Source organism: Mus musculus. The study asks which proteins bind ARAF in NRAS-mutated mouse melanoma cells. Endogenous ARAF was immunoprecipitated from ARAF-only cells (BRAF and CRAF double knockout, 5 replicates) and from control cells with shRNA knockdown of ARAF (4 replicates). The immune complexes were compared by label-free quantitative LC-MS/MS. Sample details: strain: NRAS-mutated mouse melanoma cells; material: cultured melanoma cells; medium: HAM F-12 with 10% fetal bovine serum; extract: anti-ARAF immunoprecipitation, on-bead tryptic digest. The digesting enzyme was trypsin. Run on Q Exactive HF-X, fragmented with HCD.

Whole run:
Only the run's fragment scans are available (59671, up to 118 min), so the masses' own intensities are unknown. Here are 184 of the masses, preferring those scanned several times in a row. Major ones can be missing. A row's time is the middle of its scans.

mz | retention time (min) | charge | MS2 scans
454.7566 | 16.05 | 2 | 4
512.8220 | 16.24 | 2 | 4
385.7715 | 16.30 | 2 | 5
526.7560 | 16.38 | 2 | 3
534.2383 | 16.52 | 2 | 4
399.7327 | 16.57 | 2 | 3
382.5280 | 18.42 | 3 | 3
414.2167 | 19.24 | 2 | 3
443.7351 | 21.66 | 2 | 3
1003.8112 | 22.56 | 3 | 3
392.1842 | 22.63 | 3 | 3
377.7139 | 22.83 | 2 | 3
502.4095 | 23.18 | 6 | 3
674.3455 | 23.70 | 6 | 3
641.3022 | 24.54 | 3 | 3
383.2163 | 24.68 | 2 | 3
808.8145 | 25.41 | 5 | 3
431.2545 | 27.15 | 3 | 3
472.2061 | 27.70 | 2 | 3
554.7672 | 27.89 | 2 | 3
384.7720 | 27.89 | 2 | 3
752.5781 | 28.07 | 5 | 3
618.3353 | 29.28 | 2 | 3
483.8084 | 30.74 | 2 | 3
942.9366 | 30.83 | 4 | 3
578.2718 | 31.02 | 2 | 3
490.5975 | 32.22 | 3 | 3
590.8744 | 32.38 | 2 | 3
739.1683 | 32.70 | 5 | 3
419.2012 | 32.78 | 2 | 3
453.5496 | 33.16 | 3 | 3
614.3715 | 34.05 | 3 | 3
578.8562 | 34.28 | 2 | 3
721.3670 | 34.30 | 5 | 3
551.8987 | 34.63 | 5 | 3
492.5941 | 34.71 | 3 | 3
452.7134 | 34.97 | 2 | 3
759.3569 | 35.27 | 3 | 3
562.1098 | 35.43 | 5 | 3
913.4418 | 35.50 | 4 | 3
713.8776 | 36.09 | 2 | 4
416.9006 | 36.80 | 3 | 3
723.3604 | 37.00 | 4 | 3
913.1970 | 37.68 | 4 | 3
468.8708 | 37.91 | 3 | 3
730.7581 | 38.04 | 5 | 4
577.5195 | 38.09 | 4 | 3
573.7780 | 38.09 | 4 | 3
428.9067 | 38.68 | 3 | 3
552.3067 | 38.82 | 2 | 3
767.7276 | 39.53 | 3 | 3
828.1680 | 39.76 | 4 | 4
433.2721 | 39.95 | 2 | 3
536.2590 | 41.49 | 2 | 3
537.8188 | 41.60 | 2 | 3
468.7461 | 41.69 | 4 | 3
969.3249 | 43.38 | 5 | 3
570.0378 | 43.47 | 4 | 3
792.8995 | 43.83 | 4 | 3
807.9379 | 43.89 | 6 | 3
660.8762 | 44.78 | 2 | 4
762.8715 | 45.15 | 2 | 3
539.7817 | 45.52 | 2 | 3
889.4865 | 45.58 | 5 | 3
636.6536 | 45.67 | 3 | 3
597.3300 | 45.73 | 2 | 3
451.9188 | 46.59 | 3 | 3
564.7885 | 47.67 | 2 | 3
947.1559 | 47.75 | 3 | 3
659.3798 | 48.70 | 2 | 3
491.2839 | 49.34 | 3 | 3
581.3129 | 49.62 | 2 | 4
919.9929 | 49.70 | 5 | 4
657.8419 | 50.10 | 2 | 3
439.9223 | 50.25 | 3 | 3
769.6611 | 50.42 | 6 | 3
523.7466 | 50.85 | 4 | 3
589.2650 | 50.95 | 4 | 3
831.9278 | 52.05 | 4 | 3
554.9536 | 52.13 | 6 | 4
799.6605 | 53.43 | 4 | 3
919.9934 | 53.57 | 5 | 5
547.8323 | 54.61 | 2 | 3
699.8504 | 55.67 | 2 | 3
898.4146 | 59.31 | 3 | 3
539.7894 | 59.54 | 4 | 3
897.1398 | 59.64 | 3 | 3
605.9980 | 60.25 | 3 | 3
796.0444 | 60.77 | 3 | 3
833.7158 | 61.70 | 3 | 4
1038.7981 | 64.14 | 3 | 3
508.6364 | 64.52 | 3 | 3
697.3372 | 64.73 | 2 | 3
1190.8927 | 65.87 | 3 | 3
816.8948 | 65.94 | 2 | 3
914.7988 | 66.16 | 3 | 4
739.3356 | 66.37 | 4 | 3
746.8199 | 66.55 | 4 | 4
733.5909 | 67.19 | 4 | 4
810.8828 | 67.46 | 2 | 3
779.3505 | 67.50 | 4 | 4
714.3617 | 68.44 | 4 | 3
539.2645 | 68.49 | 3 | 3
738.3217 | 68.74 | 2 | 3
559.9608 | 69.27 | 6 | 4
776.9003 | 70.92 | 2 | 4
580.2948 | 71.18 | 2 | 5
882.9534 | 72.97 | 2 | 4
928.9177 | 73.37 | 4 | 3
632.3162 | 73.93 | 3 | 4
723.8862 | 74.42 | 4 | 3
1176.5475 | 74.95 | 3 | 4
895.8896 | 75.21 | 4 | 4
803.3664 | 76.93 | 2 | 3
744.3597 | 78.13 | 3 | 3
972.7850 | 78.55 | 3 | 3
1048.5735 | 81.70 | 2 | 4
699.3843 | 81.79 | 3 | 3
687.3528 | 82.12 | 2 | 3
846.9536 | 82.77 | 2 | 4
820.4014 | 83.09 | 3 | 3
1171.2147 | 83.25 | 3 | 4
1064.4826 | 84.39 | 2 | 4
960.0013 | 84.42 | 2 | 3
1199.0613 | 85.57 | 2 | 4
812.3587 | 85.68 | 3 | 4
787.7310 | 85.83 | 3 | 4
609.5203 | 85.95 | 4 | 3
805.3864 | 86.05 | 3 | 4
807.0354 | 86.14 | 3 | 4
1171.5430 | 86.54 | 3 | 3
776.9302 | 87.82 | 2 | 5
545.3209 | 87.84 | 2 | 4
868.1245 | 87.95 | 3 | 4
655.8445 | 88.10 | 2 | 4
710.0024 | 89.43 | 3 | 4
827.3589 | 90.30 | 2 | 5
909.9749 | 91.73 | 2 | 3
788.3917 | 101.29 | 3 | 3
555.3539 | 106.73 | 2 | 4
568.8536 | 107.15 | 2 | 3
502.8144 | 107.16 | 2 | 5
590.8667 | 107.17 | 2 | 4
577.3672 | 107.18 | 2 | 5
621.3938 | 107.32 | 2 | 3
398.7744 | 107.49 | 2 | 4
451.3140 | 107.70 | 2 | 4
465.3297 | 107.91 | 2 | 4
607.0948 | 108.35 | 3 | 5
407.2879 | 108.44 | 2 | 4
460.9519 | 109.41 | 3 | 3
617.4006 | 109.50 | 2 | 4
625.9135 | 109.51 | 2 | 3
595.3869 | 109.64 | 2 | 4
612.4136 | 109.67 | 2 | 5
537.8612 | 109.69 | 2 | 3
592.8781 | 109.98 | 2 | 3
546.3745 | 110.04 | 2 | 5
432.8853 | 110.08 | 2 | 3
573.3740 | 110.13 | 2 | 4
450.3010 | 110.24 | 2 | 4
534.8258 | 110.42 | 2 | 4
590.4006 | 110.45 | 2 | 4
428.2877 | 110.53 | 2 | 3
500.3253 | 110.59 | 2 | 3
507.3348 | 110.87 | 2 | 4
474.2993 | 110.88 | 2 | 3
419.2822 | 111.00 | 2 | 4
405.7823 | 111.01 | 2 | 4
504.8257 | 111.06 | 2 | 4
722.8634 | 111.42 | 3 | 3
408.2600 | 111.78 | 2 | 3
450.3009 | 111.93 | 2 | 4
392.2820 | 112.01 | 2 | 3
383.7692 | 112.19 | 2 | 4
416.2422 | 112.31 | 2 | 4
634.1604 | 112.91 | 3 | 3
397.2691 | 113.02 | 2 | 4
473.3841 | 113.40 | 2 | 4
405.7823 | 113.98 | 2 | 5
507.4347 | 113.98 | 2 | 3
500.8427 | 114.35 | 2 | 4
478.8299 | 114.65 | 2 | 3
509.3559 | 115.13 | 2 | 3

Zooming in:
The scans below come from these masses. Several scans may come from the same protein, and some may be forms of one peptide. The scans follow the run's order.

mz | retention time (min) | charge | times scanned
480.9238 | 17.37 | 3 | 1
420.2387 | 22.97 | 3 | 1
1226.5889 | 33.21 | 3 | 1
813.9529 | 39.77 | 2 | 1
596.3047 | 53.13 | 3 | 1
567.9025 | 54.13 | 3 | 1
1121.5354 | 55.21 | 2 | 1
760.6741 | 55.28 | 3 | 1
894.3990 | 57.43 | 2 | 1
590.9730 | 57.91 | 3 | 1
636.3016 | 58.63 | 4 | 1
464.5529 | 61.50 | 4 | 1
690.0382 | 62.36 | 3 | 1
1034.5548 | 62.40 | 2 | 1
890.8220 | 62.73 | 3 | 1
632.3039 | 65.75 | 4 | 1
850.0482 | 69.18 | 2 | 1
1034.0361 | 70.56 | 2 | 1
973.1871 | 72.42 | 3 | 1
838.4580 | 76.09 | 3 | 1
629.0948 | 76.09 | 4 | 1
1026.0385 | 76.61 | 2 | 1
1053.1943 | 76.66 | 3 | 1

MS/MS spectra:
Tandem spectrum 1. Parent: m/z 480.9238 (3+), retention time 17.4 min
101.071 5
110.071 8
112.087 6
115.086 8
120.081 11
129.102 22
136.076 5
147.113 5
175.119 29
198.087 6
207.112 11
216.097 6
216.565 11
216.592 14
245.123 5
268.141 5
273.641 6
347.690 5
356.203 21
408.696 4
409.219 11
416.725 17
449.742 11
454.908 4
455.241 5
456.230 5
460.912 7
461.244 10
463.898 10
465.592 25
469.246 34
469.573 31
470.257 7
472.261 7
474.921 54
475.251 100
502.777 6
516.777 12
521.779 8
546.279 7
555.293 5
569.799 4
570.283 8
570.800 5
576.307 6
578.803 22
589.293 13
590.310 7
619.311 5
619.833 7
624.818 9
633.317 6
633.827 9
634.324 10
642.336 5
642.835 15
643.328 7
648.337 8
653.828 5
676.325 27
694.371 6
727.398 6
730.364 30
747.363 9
Ion assignments:
y1 175.119
y3 409.219
y4 546.279
y4^2+ 273.641
y5 633.317
y6 730.364
y9^2+ 521.779
y10^2+ 578.803
b4 456.230
b5 555.293
b6^2+ 356.203
b9^2+ 516.777
b10^2+ 590.310
b11^2+ 633.827
y2-17 245.123
y10-18^2+ 569.799
y10-17^2+ 570.283
y11-17^2+ 648.337
b2-17 268.141
b6-17 694.371
b6-17^2+ 347.690
b11-18^2+ 624.818
a1 101.071
precursor-18^3+ 474.921
precursor-17^3+ 475.251
Imm-H 110.071
Imm-R-17 112.087
Imm-F 120.081
b11^2+ 13C 634.324
Rank 1: QRNGVRPSHFSR (very strong, 99%)
Source protein: Small ribosomal subunit protein eS19 (Rps19, Q9CZX8)
Probably mixed in: AGSASGVEER (2+, m/z 481.73): b3 216.097, y5 589.293, y6 676.325, y7 747.363

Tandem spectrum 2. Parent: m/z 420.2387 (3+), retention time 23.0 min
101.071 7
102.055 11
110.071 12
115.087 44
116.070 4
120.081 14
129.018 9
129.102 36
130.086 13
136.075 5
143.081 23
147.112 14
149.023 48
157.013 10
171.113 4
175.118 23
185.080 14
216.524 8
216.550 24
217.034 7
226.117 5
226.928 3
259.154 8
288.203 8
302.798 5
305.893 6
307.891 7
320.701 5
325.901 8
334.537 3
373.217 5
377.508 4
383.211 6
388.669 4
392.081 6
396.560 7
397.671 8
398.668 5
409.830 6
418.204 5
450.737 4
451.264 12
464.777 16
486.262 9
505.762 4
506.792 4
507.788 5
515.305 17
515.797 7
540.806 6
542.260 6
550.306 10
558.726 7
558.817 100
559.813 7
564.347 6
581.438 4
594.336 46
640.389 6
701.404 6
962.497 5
Ion assignments:
y1 175.118
y2 288.203
y3 451.264
y4 564.347
y5 701.404
y7^2+ 464.777
y8^2+ 515.305
y9^2+ 558.817
y10^2+ 594.336
y10^3+ 396.560
b2 143.081
b9^2+ 486.262
y8-17^2+ 506.792
y9-17^2+ 550.306
a2 115.087
Imm-H 110.071
Imm-Y 136.075
Rank 1: AASTARHLYLR (very strong, 99%)
Source protein: Small ribosomal subunit protein eS19 (Rps19, Q9CZX8)

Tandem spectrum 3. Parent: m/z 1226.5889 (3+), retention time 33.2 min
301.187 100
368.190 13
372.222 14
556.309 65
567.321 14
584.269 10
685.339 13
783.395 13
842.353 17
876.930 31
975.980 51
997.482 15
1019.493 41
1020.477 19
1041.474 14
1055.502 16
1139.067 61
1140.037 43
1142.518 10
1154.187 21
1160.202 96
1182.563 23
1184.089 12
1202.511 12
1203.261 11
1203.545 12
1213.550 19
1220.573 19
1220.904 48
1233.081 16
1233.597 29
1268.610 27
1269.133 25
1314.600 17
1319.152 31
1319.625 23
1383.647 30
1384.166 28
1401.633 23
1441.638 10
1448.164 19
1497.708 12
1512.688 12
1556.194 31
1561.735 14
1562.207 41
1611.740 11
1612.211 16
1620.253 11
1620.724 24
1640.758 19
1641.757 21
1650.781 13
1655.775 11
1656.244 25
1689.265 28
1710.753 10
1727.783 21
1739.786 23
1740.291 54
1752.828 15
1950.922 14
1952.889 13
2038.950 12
Ion assignments:
y3 301.187
y4 372.222
y6 556.309
y7 685.339
y10 997.482
y16 1655.775
y17 1752.828
y17^2+ 876.930
y19 1950.922
y19^2+ 975.980
y20^2+ 1019.493
y23^2+ 1139.067
y24^2+ 1182.563
y25^2+ 1233.081
y26^2+ 1268.610
y27^2+ 1319.152
y28^2+ 1383.647
y29^2+ 1448.164
y30^2+ 1512.688
y31^2+ 1556.194
y32^2+ 1620.253
y35^2+ 1739.786
y35^3+ 1160.202
b6 567.321
b8 783.395
b10 1041.474
b11 1142.518
b12 1213.550
b13 1314.600
b14 1401.633
b17 1640.758
b18 1727.783
b31^2+ 1561.735
b34^2+ 1689.265
y32-17^2+ 1611.740
b18-17 1710.753
precursor-18^3+ 1220.573
precursor-17^3+ 1220.904
int PAAQ 368.190
b17 13C 1641.757
y35^2+ 13C 1740.291
Rank 1: AKPAAQSEEETATSPAASPTPQSAERSPSQEPSAPGK (very strong, 99%)
Source protein: Eukaryotic translation initiation factor 3 subunit B (Eif3b, Q8JZQ9)

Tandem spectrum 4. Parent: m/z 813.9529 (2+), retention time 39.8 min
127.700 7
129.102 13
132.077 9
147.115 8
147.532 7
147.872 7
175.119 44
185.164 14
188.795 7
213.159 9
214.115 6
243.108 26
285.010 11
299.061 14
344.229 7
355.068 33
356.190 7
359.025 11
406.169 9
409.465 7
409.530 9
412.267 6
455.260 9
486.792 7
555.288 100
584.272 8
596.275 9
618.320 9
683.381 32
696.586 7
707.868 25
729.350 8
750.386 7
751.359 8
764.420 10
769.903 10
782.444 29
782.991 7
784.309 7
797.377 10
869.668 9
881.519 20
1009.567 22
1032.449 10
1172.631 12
Ion assignments:
y1 175.119
y5 555.288
y6 683.381
y7 782.444
y8 881.519
y9 1009.567
y10 1172.631
y12^2+ 707.868
y13^2+ 764.420
b2 213.159
b4 455.260
b5 618.320
b6-17 729.350
a2 185.164
int NQ 243.108
int INQ 356.190
int NQY 406.169
Rank 1: VINQYQVVKPPADR (very strong, 99%)
Source protein: Ubiquitin carboxyl-terminal hydrolase 10 (Usp10, P52479)

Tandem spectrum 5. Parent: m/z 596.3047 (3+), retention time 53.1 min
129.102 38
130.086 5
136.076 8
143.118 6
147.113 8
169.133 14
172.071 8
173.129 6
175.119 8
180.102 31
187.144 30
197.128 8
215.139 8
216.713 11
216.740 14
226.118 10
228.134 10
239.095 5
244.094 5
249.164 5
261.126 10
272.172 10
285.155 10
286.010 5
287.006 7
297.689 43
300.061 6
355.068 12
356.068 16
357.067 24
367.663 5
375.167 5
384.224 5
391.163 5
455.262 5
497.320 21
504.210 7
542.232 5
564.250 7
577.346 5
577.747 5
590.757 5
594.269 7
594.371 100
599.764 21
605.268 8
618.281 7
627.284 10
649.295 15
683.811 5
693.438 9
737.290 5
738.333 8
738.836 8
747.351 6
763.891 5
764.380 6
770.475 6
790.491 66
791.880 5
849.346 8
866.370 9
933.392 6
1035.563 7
Ion assignments:
y1 175.119
y2 272.172
y4 497.320
y4^2+ 249.164
y5 594.371
y5^2+ 297.689
y6 693.438
y7 790.491
y9 1035.563
y13^2+ 763.891
b2 261.126
b3 375.167
b4 504.210
b7 866.370
y5-17 577.346
b2-64 197.128
b7-17 849.346
int NE 244.094
int NEF 391.163
Rank 1: LM[+15.9949]NEFTNMPVPPKPR (very strong, 99%)
Source protein: Ubiquitin carboxyl-terminal hydrolase 10 (Usp10, P52479)

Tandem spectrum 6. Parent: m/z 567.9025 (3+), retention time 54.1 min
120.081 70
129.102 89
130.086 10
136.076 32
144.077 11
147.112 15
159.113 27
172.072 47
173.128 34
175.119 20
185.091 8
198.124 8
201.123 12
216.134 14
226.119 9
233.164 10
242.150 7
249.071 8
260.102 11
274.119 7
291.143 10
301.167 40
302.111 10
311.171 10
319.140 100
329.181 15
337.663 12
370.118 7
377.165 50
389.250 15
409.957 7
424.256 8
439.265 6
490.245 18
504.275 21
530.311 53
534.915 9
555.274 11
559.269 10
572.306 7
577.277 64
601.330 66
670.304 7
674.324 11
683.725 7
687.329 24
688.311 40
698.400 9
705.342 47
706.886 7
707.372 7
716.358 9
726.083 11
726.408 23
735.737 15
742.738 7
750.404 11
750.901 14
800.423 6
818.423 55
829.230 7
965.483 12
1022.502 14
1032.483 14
Ion assignments: none made
Rank 1: no peptide assigned

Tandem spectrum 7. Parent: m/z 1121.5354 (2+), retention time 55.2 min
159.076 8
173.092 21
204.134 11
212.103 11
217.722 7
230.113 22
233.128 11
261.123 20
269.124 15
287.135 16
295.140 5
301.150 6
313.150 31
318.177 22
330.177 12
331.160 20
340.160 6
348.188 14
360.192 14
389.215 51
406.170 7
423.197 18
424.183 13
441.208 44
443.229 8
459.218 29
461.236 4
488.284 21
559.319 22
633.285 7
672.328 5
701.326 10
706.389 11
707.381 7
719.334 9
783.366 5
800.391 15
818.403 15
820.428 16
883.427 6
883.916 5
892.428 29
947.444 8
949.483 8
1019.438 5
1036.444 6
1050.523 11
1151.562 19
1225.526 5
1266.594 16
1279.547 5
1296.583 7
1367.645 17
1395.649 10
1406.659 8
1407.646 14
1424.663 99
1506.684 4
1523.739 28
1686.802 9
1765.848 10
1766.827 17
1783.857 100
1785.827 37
Ion assignments:
y2 204.134
y3 318.177
y4 389.215
y5 488.284
y6 559.319
y7 706.389
y8 820.428
y9 949.483
y10 1050.523
y11 1151.562
y12 1266.594
y13 1367.645
y14 1424.663
y15 1523.739
y16 1686.802
y17 1783.857
y17^2+ 892.428
b2 173.092
b3 230.113
b4 331.160
b5 459.218
b7 719.334
b8 818.403
y3-17 301.150
y14-18 1406.659
y14-17 1407.646
y17-18 1765.848
y17-17 1766.827
y17-18^2+ 883.427
y17-17^2+ 883.916
y18-18^2+ 947.444
b3-18 212.103
b4-18 313.150
b5-18 441.208
b7-18 701.326
b8-18 800.391
int GT 159.076
int PY-28 233.128
int PY 261.123
int GTQ-18 269.124
int GTQ 287.135
int PYV 360.192
int PYVGTD 633.285
Rank 1: TAGTQPYVGTDTTENFAVANGK (very strong, 99%)
Source protein: Ubiquitin carboxyl-terminal hydrolase 10 (Usp10, P52479)

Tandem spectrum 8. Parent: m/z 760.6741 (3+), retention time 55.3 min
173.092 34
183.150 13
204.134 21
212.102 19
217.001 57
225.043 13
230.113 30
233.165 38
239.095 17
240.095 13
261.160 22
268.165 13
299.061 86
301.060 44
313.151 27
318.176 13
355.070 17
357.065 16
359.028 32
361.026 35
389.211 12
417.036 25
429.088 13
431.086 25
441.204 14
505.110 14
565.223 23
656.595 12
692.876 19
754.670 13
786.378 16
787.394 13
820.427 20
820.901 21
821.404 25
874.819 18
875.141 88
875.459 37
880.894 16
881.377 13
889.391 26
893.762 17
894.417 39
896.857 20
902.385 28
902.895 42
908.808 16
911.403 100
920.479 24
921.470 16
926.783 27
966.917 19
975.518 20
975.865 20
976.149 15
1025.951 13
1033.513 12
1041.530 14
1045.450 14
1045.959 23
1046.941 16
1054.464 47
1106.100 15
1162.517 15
Ion assignments:
y2 204.134
y3 318.176
y4 389.211
y8 820.427
y17^2+ 911.403
y19^2+ 1025.951
y20^2+ 1054.464
b2 173.092
b3 230.113
y17-18^2+ 902.385
y17-17^2+ 902.895
y18-17^2+ 966.917
y20-18^2+ 1045.450
y20-17^2+ 1045.959
b3-18 212.102
b4-18 313.151
b5-18 441.204
precursor-18^3+ 754.670
Rank 1: TAGTQPYVGTDTTENFAVANGK plus a calcium ion in place of two protons (+37.947 Da), site not determined (weak, 40%)
Source protein: Ubiquitin carboxyl-terminal hydrolase 10 (Usp10, P52479), if the peptide is right

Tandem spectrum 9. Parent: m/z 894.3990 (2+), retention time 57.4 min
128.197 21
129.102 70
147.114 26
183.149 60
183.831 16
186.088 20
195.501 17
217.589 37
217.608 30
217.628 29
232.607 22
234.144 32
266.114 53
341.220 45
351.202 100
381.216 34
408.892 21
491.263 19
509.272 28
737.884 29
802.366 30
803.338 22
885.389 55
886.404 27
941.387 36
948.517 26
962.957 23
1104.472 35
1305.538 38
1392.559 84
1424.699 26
Ion assignments:
y1 147.114
y2 234.144
y3 381.216
y4 509.272
y8 941.387
y9 1104.472
y11 1305.538
y12 1392.559
b2 186.088
y1-18 129.102
y4-18 491.263
b3-17 266.114
precursor-18^2+ 885.389
Rank 1: QGPISSNYDDAMQFSK (very strong, 99%)
Source protein: Zinc finger protein 281 (Znf281, Q99LI5)

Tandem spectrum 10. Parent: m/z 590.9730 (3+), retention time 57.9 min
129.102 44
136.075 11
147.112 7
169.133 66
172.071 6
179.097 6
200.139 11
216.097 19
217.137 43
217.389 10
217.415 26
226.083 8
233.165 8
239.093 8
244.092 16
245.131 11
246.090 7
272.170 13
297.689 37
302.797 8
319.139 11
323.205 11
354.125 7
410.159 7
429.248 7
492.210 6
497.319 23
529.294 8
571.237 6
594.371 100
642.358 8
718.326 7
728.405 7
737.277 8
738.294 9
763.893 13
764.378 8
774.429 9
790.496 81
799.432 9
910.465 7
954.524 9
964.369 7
Compared with scan 5, the neutral mass is about 16.00 Da lighter. The peaks in common include that scan's y2, y4, y5, y5^2+, y7 and y13^2+. Moved by the same mass: that scan's b2 to 245.131.
Ion assignments:
y2 272.170
y4 497.319
y5 594.371
y5^2+ 297.689
y7 790.496
y11^2+ 642.358
y13^2+ 763.893
b2 245.131
b6-18 718.326
a2 217.137
int TN 216.097
int NE-18 226.083
int NE 244.092
int MN 246.090
int PPK 323.205
int NEFT 492.210
Rank 1: LMNEFTNMPVPPKPR (strong, 90%)
Source protein: Ubiquitin carboxyl-terminal hydrolase 10 (Usp10, P52479)

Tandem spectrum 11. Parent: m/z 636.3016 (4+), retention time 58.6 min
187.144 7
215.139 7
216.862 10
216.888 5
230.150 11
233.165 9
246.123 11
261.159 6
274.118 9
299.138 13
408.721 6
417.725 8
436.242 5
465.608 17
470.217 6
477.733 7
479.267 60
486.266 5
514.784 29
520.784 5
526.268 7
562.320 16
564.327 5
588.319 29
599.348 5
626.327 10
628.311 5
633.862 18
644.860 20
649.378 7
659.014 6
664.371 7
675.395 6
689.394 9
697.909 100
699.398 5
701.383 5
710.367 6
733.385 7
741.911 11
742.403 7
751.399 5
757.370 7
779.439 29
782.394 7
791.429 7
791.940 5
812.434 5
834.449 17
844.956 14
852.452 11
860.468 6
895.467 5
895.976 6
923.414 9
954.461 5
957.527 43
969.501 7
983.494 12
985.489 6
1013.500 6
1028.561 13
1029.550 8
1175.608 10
Ion assignments:
y6 710.367
y8 954.461
y8^2+ 477.733
b2 274.118
y2-18 230.150
a2 246.123
Rank 1: SWASLFHDSKPSASSPM[+15.9949]AYVETK (weak, 60%)
Source protein: Ubiquitin carboxyl-terminal hydrolase 10 (Usp10, P52479), if the peptide is right

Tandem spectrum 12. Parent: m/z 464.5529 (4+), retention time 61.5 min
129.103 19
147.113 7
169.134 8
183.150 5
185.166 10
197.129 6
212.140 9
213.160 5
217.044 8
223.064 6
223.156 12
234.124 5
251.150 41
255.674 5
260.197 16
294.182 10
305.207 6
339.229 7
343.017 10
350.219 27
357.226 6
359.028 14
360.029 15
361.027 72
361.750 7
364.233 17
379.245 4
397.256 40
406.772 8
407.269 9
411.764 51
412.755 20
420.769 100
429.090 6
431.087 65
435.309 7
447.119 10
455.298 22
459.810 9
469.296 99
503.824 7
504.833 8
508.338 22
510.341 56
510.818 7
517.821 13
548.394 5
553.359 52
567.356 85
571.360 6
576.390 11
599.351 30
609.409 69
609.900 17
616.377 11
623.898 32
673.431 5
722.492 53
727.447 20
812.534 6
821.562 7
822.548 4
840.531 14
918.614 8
Ion assignments:
y1 147.113
y2 260.197
y3 397.256
y4 510.341
y4^2+ 255.674
y5 609.409
y5^2+ 305.207
y6 722.492
y6^2+ 361.750
y7 821.562
y8 918.614
y8^2+ 459.810
y9^2+ 508.338
y9^3+ 339.229
b3 357.226
b5 599.351
b6 727.447
b7 840.531
b7^2+ 420.769
b8^2+ 469.296
b9^2+ 517.821
b10^2+ 567.356
b11^2+ 623.898
b12^2+ 673.431
y1-18 129.103
y3-18 379.245
b7-18^2+ 411.764
a5 571.360
a7 812.534
int PV-28 169.134
int VL-28 185.166
int PV 197.129
int VL 213.160
int LH-28 223.156
int LH 251.150
int PPV 294.182
int VLH 350.219
int LHL 364.233
int LPPV 407.269
Rank 1: RVTLEKLPPVLVLHLK (very strong, 99%)
Source protein: Ubiquitin carboxyl-terminal hydrolase 10 (Usp10, P52479)

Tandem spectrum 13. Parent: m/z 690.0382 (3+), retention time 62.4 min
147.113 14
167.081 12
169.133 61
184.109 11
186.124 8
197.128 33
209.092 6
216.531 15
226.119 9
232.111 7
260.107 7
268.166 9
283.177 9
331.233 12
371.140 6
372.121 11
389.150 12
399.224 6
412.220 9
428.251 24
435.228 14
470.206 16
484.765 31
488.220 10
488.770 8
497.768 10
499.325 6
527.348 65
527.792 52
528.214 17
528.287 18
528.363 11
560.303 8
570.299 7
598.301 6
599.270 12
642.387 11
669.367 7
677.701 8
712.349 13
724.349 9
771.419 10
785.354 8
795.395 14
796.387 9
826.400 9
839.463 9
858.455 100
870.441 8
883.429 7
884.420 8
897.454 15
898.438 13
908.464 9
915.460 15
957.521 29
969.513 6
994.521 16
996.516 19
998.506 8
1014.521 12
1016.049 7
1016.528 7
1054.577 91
Ion assignments:
y1 147.113
y3 331.233
y5 527.348
y6 642.387
y7 771.419
y8 858.455
y9 957.521
y10 1054.577
y10^2+ 527.792
b2 260.107
b3 389.150
b4 488.220
b8 915.460
b9 1014.521
b3-18 371.140
b3-17 372.121
b4-18 470.206
b5-18 598.301
b7-17 785.354
b8-18 897.454
b8-17 898.438
b9-18 996.516
a2 232.111
int VP-28 169.133
int VP 197.128
int PVA 268.166
int EGLV 399.224
int KEGL 428.251
Rank 1: QMEVKEGLVPVSEDPVAIK (very strong, 99%)
Source protein: Ubiquitin carboxyl-terminal hydrolase 10 (Usp10, P52479)

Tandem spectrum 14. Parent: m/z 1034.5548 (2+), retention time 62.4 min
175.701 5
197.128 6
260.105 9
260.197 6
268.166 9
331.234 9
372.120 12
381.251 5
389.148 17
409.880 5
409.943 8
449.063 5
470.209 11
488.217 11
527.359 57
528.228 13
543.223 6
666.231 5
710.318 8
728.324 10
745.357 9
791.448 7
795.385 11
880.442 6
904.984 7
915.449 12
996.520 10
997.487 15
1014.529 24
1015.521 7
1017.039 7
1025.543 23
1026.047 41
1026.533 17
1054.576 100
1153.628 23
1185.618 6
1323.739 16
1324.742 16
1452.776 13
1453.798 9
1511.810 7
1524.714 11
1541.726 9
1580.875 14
Same neutral mass as scan 13, at another charge and at about the same time. Recurring here: that scan's b2, b3, b4, b8, b9, y3, y5 and y10.
Ion assignments:
y2 260.197
y3 331.234
y5 527.359
y10 1054.576
y11 1153.628
y13 1323.739
y14 1452.776
y15 1580.875
b2 260.105
b3 389.148
b4 488.217
b6 745.357
b8 915.449
b9 1014.529
b14 1541.726
b3-17 372.120
b4-18 470.209
b6-17 728.324
b9-18 996.520
b9-17 997.487
b14-17 1524.714
precursor-18^2+ 1025.543
precursor-17^2+ 1026.047
int VP 197.128
int PVA 268.166
int PVAI 381.251
int PVSED 528.228
y13 13C 1324.742
Rank 1: QMEVKEGLVPVSEDPVAIK (very strong, 99%)
Source protein: Ubiquitin carboxyl-terminal hydrolase 10 (Usp10, P52479)

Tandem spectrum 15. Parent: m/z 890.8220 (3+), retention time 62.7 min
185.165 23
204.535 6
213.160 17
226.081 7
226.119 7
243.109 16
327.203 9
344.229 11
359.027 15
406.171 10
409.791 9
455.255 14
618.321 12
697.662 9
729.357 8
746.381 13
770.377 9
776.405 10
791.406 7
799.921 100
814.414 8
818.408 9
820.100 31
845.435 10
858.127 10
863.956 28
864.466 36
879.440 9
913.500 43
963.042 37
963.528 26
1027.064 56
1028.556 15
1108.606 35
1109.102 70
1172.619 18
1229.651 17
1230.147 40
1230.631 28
Compared with scan 4, the neutral mass is about 1043.55 Da heavier. Shared peaks include scan 4's b2, b4 and b5. Moved by the same mass, divided by the ion's charge: scan 4's y12^2+ to 1229.651 (y20^2+ here).
Ion assignments:
y13^2+ 799.921
y14^2+ 863.956
y15^2+ 913.500
y16^2+ 963.042
y17^2+ 1027.064
y18^2+ 1108.606
y19^2+ 1172.619
y20^2+ 1229.651
y20^3+ 820.100
b2 213.160
b3 327.203
b4 455.255
b5 618.321
b6 746.381
y13-17^2+ 791.406
b6-17 729.357
b17-18^2+ 963.528
a2 185.165
int NQ 243.109
int NQY 406.171
y18^2+ 13C 1109.102
y20^2+ 13C 1230.147
Rank 1: VINQYQVVKPPADRTAYLLYYR (strong, 90%)
Source protein: Ubiquitin carboxyl-terminal hydrolase 10 (Usp10, P52479)

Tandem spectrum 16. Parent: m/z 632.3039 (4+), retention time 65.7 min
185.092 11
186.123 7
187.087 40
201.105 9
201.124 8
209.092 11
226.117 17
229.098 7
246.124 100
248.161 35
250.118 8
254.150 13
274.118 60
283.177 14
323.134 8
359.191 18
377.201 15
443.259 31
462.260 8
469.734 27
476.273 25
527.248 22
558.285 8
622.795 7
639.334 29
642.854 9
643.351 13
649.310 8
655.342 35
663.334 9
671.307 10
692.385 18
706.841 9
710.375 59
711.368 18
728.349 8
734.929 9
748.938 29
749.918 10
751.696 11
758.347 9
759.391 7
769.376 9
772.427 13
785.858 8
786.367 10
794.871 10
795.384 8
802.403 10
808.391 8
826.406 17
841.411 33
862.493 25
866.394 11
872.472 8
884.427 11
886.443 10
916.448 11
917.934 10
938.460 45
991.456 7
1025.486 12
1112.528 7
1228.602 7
Ion assignments:
y2 248.161
y3 377.201
y4 476.273
y5 639.334
y6 710.375
y7 841.411
y8 938.460
y8^2+ 469.734
y9 1025.486
y10 1112.528
y17^2+ 917.934
y18^2+ 991.456
y21^3+ 751.696
b2 274.118
b15^2+ 794.871
y3-18 359.191
b15-18^2+ 785.858
b15-17^2+ 786.367
a2 246.124
int PS 185.092
int PM-28 201.105
int SL 201.124
int PM 229.098
int PSASSP 527.248
Rank 1: SWASLFHDSKPSASSPMAYVETK (very strong, 99%)
Source protein: Ubiquitin carboxyl-terminal hydrolase 10 (Usp10, P52479)

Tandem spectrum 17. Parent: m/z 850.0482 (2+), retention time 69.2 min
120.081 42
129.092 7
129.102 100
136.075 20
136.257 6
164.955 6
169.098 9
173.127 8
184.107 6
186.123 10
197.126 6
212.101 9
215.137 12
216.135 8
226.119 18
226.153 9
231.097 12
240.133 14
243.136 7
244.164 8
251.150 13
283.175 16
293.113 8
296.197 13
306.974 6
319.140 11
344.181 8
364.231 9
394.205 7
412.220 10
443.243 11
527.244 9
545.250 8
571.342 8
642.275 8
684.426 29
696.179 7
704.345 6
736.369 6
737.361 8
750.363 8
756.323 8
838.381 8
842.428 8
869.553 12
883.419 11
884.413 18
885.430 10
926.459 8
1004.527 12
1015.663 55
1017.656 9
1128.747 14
Ion assignments:
y9 1015.663
y10 1128.747
b5 571.342
b6 684.426
y1-18 129.102
b3-18 296.197
a2 173.127
Rank 1: VTLEKLPPVLVLHLK (weak, 60%)
Source protein: Ubiquitin carboxyl-terminal hydrolase 10 (Usp10, P52479), if the peptide is right

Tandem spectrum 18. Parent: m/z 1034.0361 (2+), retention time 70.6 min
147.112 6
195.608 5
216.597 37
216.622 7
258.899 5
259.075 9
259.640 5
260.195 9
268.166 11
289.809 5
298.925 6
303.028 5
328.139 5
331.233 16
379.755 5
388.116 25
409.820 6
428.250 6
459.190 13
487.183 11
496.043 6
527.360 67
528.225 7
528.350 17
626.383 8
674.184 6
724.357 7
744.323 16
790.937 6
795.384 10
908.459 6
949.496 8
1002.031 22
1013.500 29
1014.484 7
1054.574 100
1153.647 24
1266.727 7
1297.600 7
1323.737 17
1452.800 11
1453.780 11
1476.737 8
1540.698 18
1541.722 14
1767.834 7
Compared with scan 13, this peptide measures about 1.04 Da lighter. The peaks in common include scan 13's y1, y3, y5 and y10. Moved by the same mass: scan 13's b2 to 259.075, b3 to 388.116, b4 to 487.183, b9 to 1013.500.
Ion assignments:
y1 147.112
y2 260.195
y3 331.233
y5 527.360
y10 1054.574
y11 1153.647
y12 1266.727
y13 1323.737
y14 1452.800
y15^2+ 790.937
b2 259.075
b3 388.116
b4 487.183
b6 744.323
b9 1013.500
b14 1540.698
b9-64 949.496
a4 459.190
precursor-64^2+ 1002.031
int PVA 268.166
int KEGL 428.250
int PVSED 528.225
Rank 1: [-17.0265]-QM[+15.9949]EVKEGLVPVSEDPVAIK (very strong, 99%)
Source protein: Ubiquitin carboxyl-terminal hydrolase 10 (Usp10, P52479)

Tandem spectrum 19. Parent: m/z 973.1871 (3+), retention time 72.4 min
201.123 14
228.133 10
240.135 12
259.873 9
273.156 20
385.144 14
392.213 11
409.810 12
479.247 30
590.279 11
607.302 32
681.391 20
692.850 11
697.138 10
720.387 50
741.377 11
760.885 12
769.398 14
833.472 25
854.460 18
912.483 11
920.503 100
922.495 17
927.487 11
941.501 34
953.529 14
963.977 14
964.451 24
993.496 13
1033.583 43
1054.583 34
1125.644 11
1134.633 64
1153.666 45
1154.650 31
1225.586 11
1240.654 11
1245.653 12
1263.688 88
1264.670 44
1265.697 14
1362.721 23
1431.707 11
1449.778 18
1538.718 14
Ion assignments:
y4 392.213
y5 479.247
y6 607.302
y7 720.387
y8 833.472
y9 920.503
y10 1033.583
y11 1134.633
y12 1263.688
y13 1362.721
y14 1449.778
b2 201.123
b11 941.501
b12 1054.583
b13 1153.666
y3-18 273.156
y6-17 590.279
y12-18 1245.653
b5-18^2+ 228.133
b17-18^2+ 769.398
Rank 1: SLSGKPGGSLGIVSNNSVETISLLQSTSGK (very strong, 99%)
Source protein: Zinc finger protein 281 (Znf281, Q99LI5)

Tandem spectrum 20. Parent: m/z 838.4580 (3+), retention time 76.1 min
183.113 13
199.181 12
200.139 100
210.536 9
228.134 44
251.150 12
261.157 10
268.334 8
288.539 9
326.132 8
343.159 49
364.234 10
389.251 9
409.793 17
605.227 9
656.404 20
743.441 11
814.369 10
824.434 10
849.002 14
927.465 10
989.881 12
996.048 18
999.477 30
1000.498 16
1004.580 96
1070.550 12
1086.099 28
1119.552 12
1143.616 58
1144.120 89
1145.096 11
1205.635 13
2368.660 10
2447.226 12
Ion assignments:
y2 261.157
y3 389.251
y6 656.404
y7 743.441
y15^2+ 849.002
y18^2+ 1004.580
y19^2+ 1086.099
y20^2+ 1143.616
b2 228.134
b3 343.159
y18-17^2+ 996.048
b3-17 326.132
a2 200.139
y20^2+ 13C 1144.120
Rank 1: NIDYPVDLEISRELLSPGIKNK (strong, 90%)
Source protein: Ubiquitin carboxyl-terminal hydrolase 10 (Usp10, P52479)

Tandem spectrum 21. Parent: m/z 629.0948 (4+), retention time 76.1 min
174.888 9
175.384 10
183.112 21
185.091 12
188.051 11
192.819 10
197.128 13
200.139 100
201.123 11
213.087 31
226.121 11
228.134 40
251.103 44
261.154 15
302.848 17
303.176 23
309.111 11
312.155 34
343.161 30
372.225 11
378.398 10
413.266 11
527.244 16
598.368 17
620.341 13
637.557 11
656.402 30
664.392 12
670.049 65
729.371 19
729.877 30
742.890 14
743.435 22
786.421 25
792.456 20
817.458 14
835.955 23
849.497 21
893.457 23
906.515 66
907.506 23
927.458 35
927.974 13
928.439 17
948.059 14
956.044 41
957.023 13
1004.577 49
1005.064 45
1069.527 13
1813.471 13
Same neutral mass as scan 20, in a different charge state and at about the same time. Shared peaks include scan 20's b2, b3, y2, y6, y7 and y18^2+.
Ion assignments:
y2 261.154
y6 656.402
y7 743.435
y7^2+ 372.225
y14^2+ 792.456
y16^2+ 906.515
y17^2+ 956.044
y18^2+ 1004.577
y18^3+ 670.049
b2 228.134
b3 343.161
a2 200.139
int IS-18 183.112
int SP 185.091
int PV 197.128
int IS 201.123
int PVD 312.155
Rank 1: NIDYPVDLEISRELLSPGIKNK (strong, 90%)
Source protein: Ubiquitin carboxyl-terminal hydrolase 10 (Usp10, P52479)

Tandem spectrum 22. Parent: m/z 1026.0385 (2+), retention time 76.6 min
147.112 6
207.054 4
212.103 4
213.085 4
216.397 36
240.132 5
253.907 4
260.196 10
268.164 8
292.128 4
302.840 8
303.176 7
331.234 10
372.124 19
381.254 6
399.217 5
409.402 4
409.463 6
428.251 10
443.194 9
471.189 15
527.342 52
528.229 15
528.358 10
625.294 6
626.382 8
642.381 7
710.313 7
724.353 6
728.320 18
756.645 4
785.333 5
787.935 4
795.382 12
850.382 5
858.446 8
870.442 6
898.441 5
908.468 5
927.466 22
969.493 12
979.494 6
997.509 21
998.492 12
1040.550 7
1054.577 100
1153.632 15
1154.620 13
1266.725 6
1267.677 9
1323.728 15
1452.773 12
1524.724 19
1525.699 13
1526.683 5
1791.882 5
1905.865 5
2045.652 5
Compared with scan 18, the neutral mass is about 16.00 Da lighter. Recurring here: scan 18's y1, y2, y3, y10, y11, y12, y13 and y14. Moved by the same mass: scan 18's b3 to 372.124, b4 to 471.189, b6 to 728.320, b9 to 997.509, b14 to 1524.724.
Ion assignments:
y1 147.112
y2 260.196
y3 331.234
y6 642.381
y8 858.446
y10 1054.577
y11 1153.632
y12 1266.725
y13 1323.728
y14 1452.773
b3 372.124
b4 471.189
b6 728.320
b8 898.441
b9 997.509
b14 1524.724
b17 1791.882
b6-18 710.313
b9-18 979.494
a4 443.194
a8 870.442
int DP 213.085
int PVA 268.164
int KEGL 428.251
int PVSED 528.229
Rank 1: [-17.0265]-QMEVKEGLVPVSEDPVAIK (very strong, 99%)
Source protein: Ubiquitin carboxyl-terminal hydrolase 10 (Usp10, P52479)

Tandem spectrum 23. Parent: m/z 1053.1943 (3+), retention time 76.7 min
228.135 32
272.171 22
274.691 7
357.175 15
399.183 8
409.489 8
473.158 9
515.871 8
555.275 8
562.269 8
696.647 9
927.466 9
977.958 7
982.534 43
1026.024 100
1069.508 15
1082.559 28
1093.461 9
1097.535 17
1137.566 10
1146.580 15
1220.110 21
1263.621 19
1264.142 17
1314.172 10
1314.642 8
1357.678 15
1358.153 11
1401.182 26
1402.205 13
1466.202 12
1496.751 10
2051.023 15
Ion assignments:
y2 272.171
y8 982.534
y9 1097.535
y13 1496.751
y18 2051.023
y18^2+ 1026.024
y19^2+ 1082.559
y20^2+ 1146.580
y21^2+ 1220.110
y22^2+ 1263.621
y23^2+ 1314.172
y24^2+ 1357.678
y25^2+ 1401.182
b2 228.135
b3 357.175
y20-18^2+ 1137.566
int PSQEL 555.275
Rank 1: NLESSTSFQIPSQELASQIDPQKDIEPR (strong, 90%)
Source protein: Zinc finger protein 281 (Znf281, Q99LI5)

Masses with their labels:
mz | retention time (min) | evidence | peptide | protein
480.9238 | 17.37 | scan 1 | QRNGVRPSHFSR | Rps19
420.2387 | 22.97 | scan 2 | AASTARHLYLR | Rps19
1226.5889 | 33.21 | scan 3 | AKPAAQSEEETATSPAASPTPQSAERSPSQEPSAPGK | Eif3b
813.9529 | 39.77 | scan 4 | VINQYQVVKPPADR | Usp10
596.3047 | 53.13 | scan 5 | LM[+15.9949]NEFTNMPVPPKPR | Usp10
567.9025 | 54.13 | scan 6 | not assigned | -
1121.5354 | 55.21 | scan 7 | TAGTQPYVGTDTTENFAVANGK | Usp10
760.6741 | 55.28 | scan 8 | TAGTQPYVGTDTTENFAVANGK + a calcium ion in place of two protons (+37.947 Da) (site open) (only a guess) | Usp10, if the peptide is right
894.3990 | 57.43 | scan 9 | QGPISSNYDDAMQFSK | Znf281
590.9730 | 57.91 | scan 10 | LMNEFTNMPVPPKPR | Usp10
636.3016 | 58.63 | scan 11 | SWASLFHDSKPSASSPM[+15.9949]AYVETK (uncertain) | Usp10, if the peptide is right
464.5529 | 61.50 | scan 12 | RVTLEKLPPVLVLHLK | Usp10
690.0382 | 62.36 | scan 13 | QMEVKEGLVPVSEDPVAIK | Usp10
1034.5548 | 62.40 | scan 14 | QMEVKEGLVPVSEDPVAIK | Usp10
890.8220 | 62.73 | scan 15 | VINQYQVVKPPADRTAYLLYYR | Usp10
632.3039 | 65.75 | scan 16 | SWASLFHDSKPSASSPMAYVETK | Usp10
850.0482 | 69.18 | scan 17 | VTLEKLPPVLVLHLK (uncertain) | Usp10, if the peptide is right
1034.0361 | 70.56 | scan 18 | [-17.0265]-QM[+15.9949]EVKEGLVPVSEDPVAIK | Usp10
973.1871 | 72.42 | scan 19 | SLSGKPGGSLGIVSNNSVETISLLQSTSGK | Znf281
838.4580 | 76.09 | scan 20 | NIDYPVDLEISRELLSPGIKNK | Usp10
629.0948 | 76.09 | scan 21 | NIDYPVDLEISRELLSPGIKNK | Usp10
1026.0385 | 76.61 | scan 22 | [-17.0265]-QMEVKEGLVPVSEDPVAIK | Usp10
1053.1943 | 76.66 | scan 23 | NLESSTSFQIPSQELASQIDPQKDIEPR | Znf281

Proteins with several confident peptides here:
- Scans 1 and 2: 2 peptides of Small ribosomal subunit protein eS19 (Rps19, Q9CZX8). These scans cover residues 57-67 and 83-94 of its 145 residues.
- Scans 4, 5, 7, 10, 12, 13, 14, 15, 16, 18, 20, 21 and 22: 8 peptides of Ubiquitin carboxyl-terminal hydrolase 10 (Usp10, P52479). These scans cover residues 260-281, 335-357, 371-389, 462-476, 666-681, 697-718 and 766-787 of its 792 residues. Scans 8, 11 and 17 may belong here too.
- Scans 9, 19 and 23: 3 peptides of Zinc finger protein 281 (Znf281, Q99LI5). These scans cover residues 491-536 and 794-821 of its 893 residues.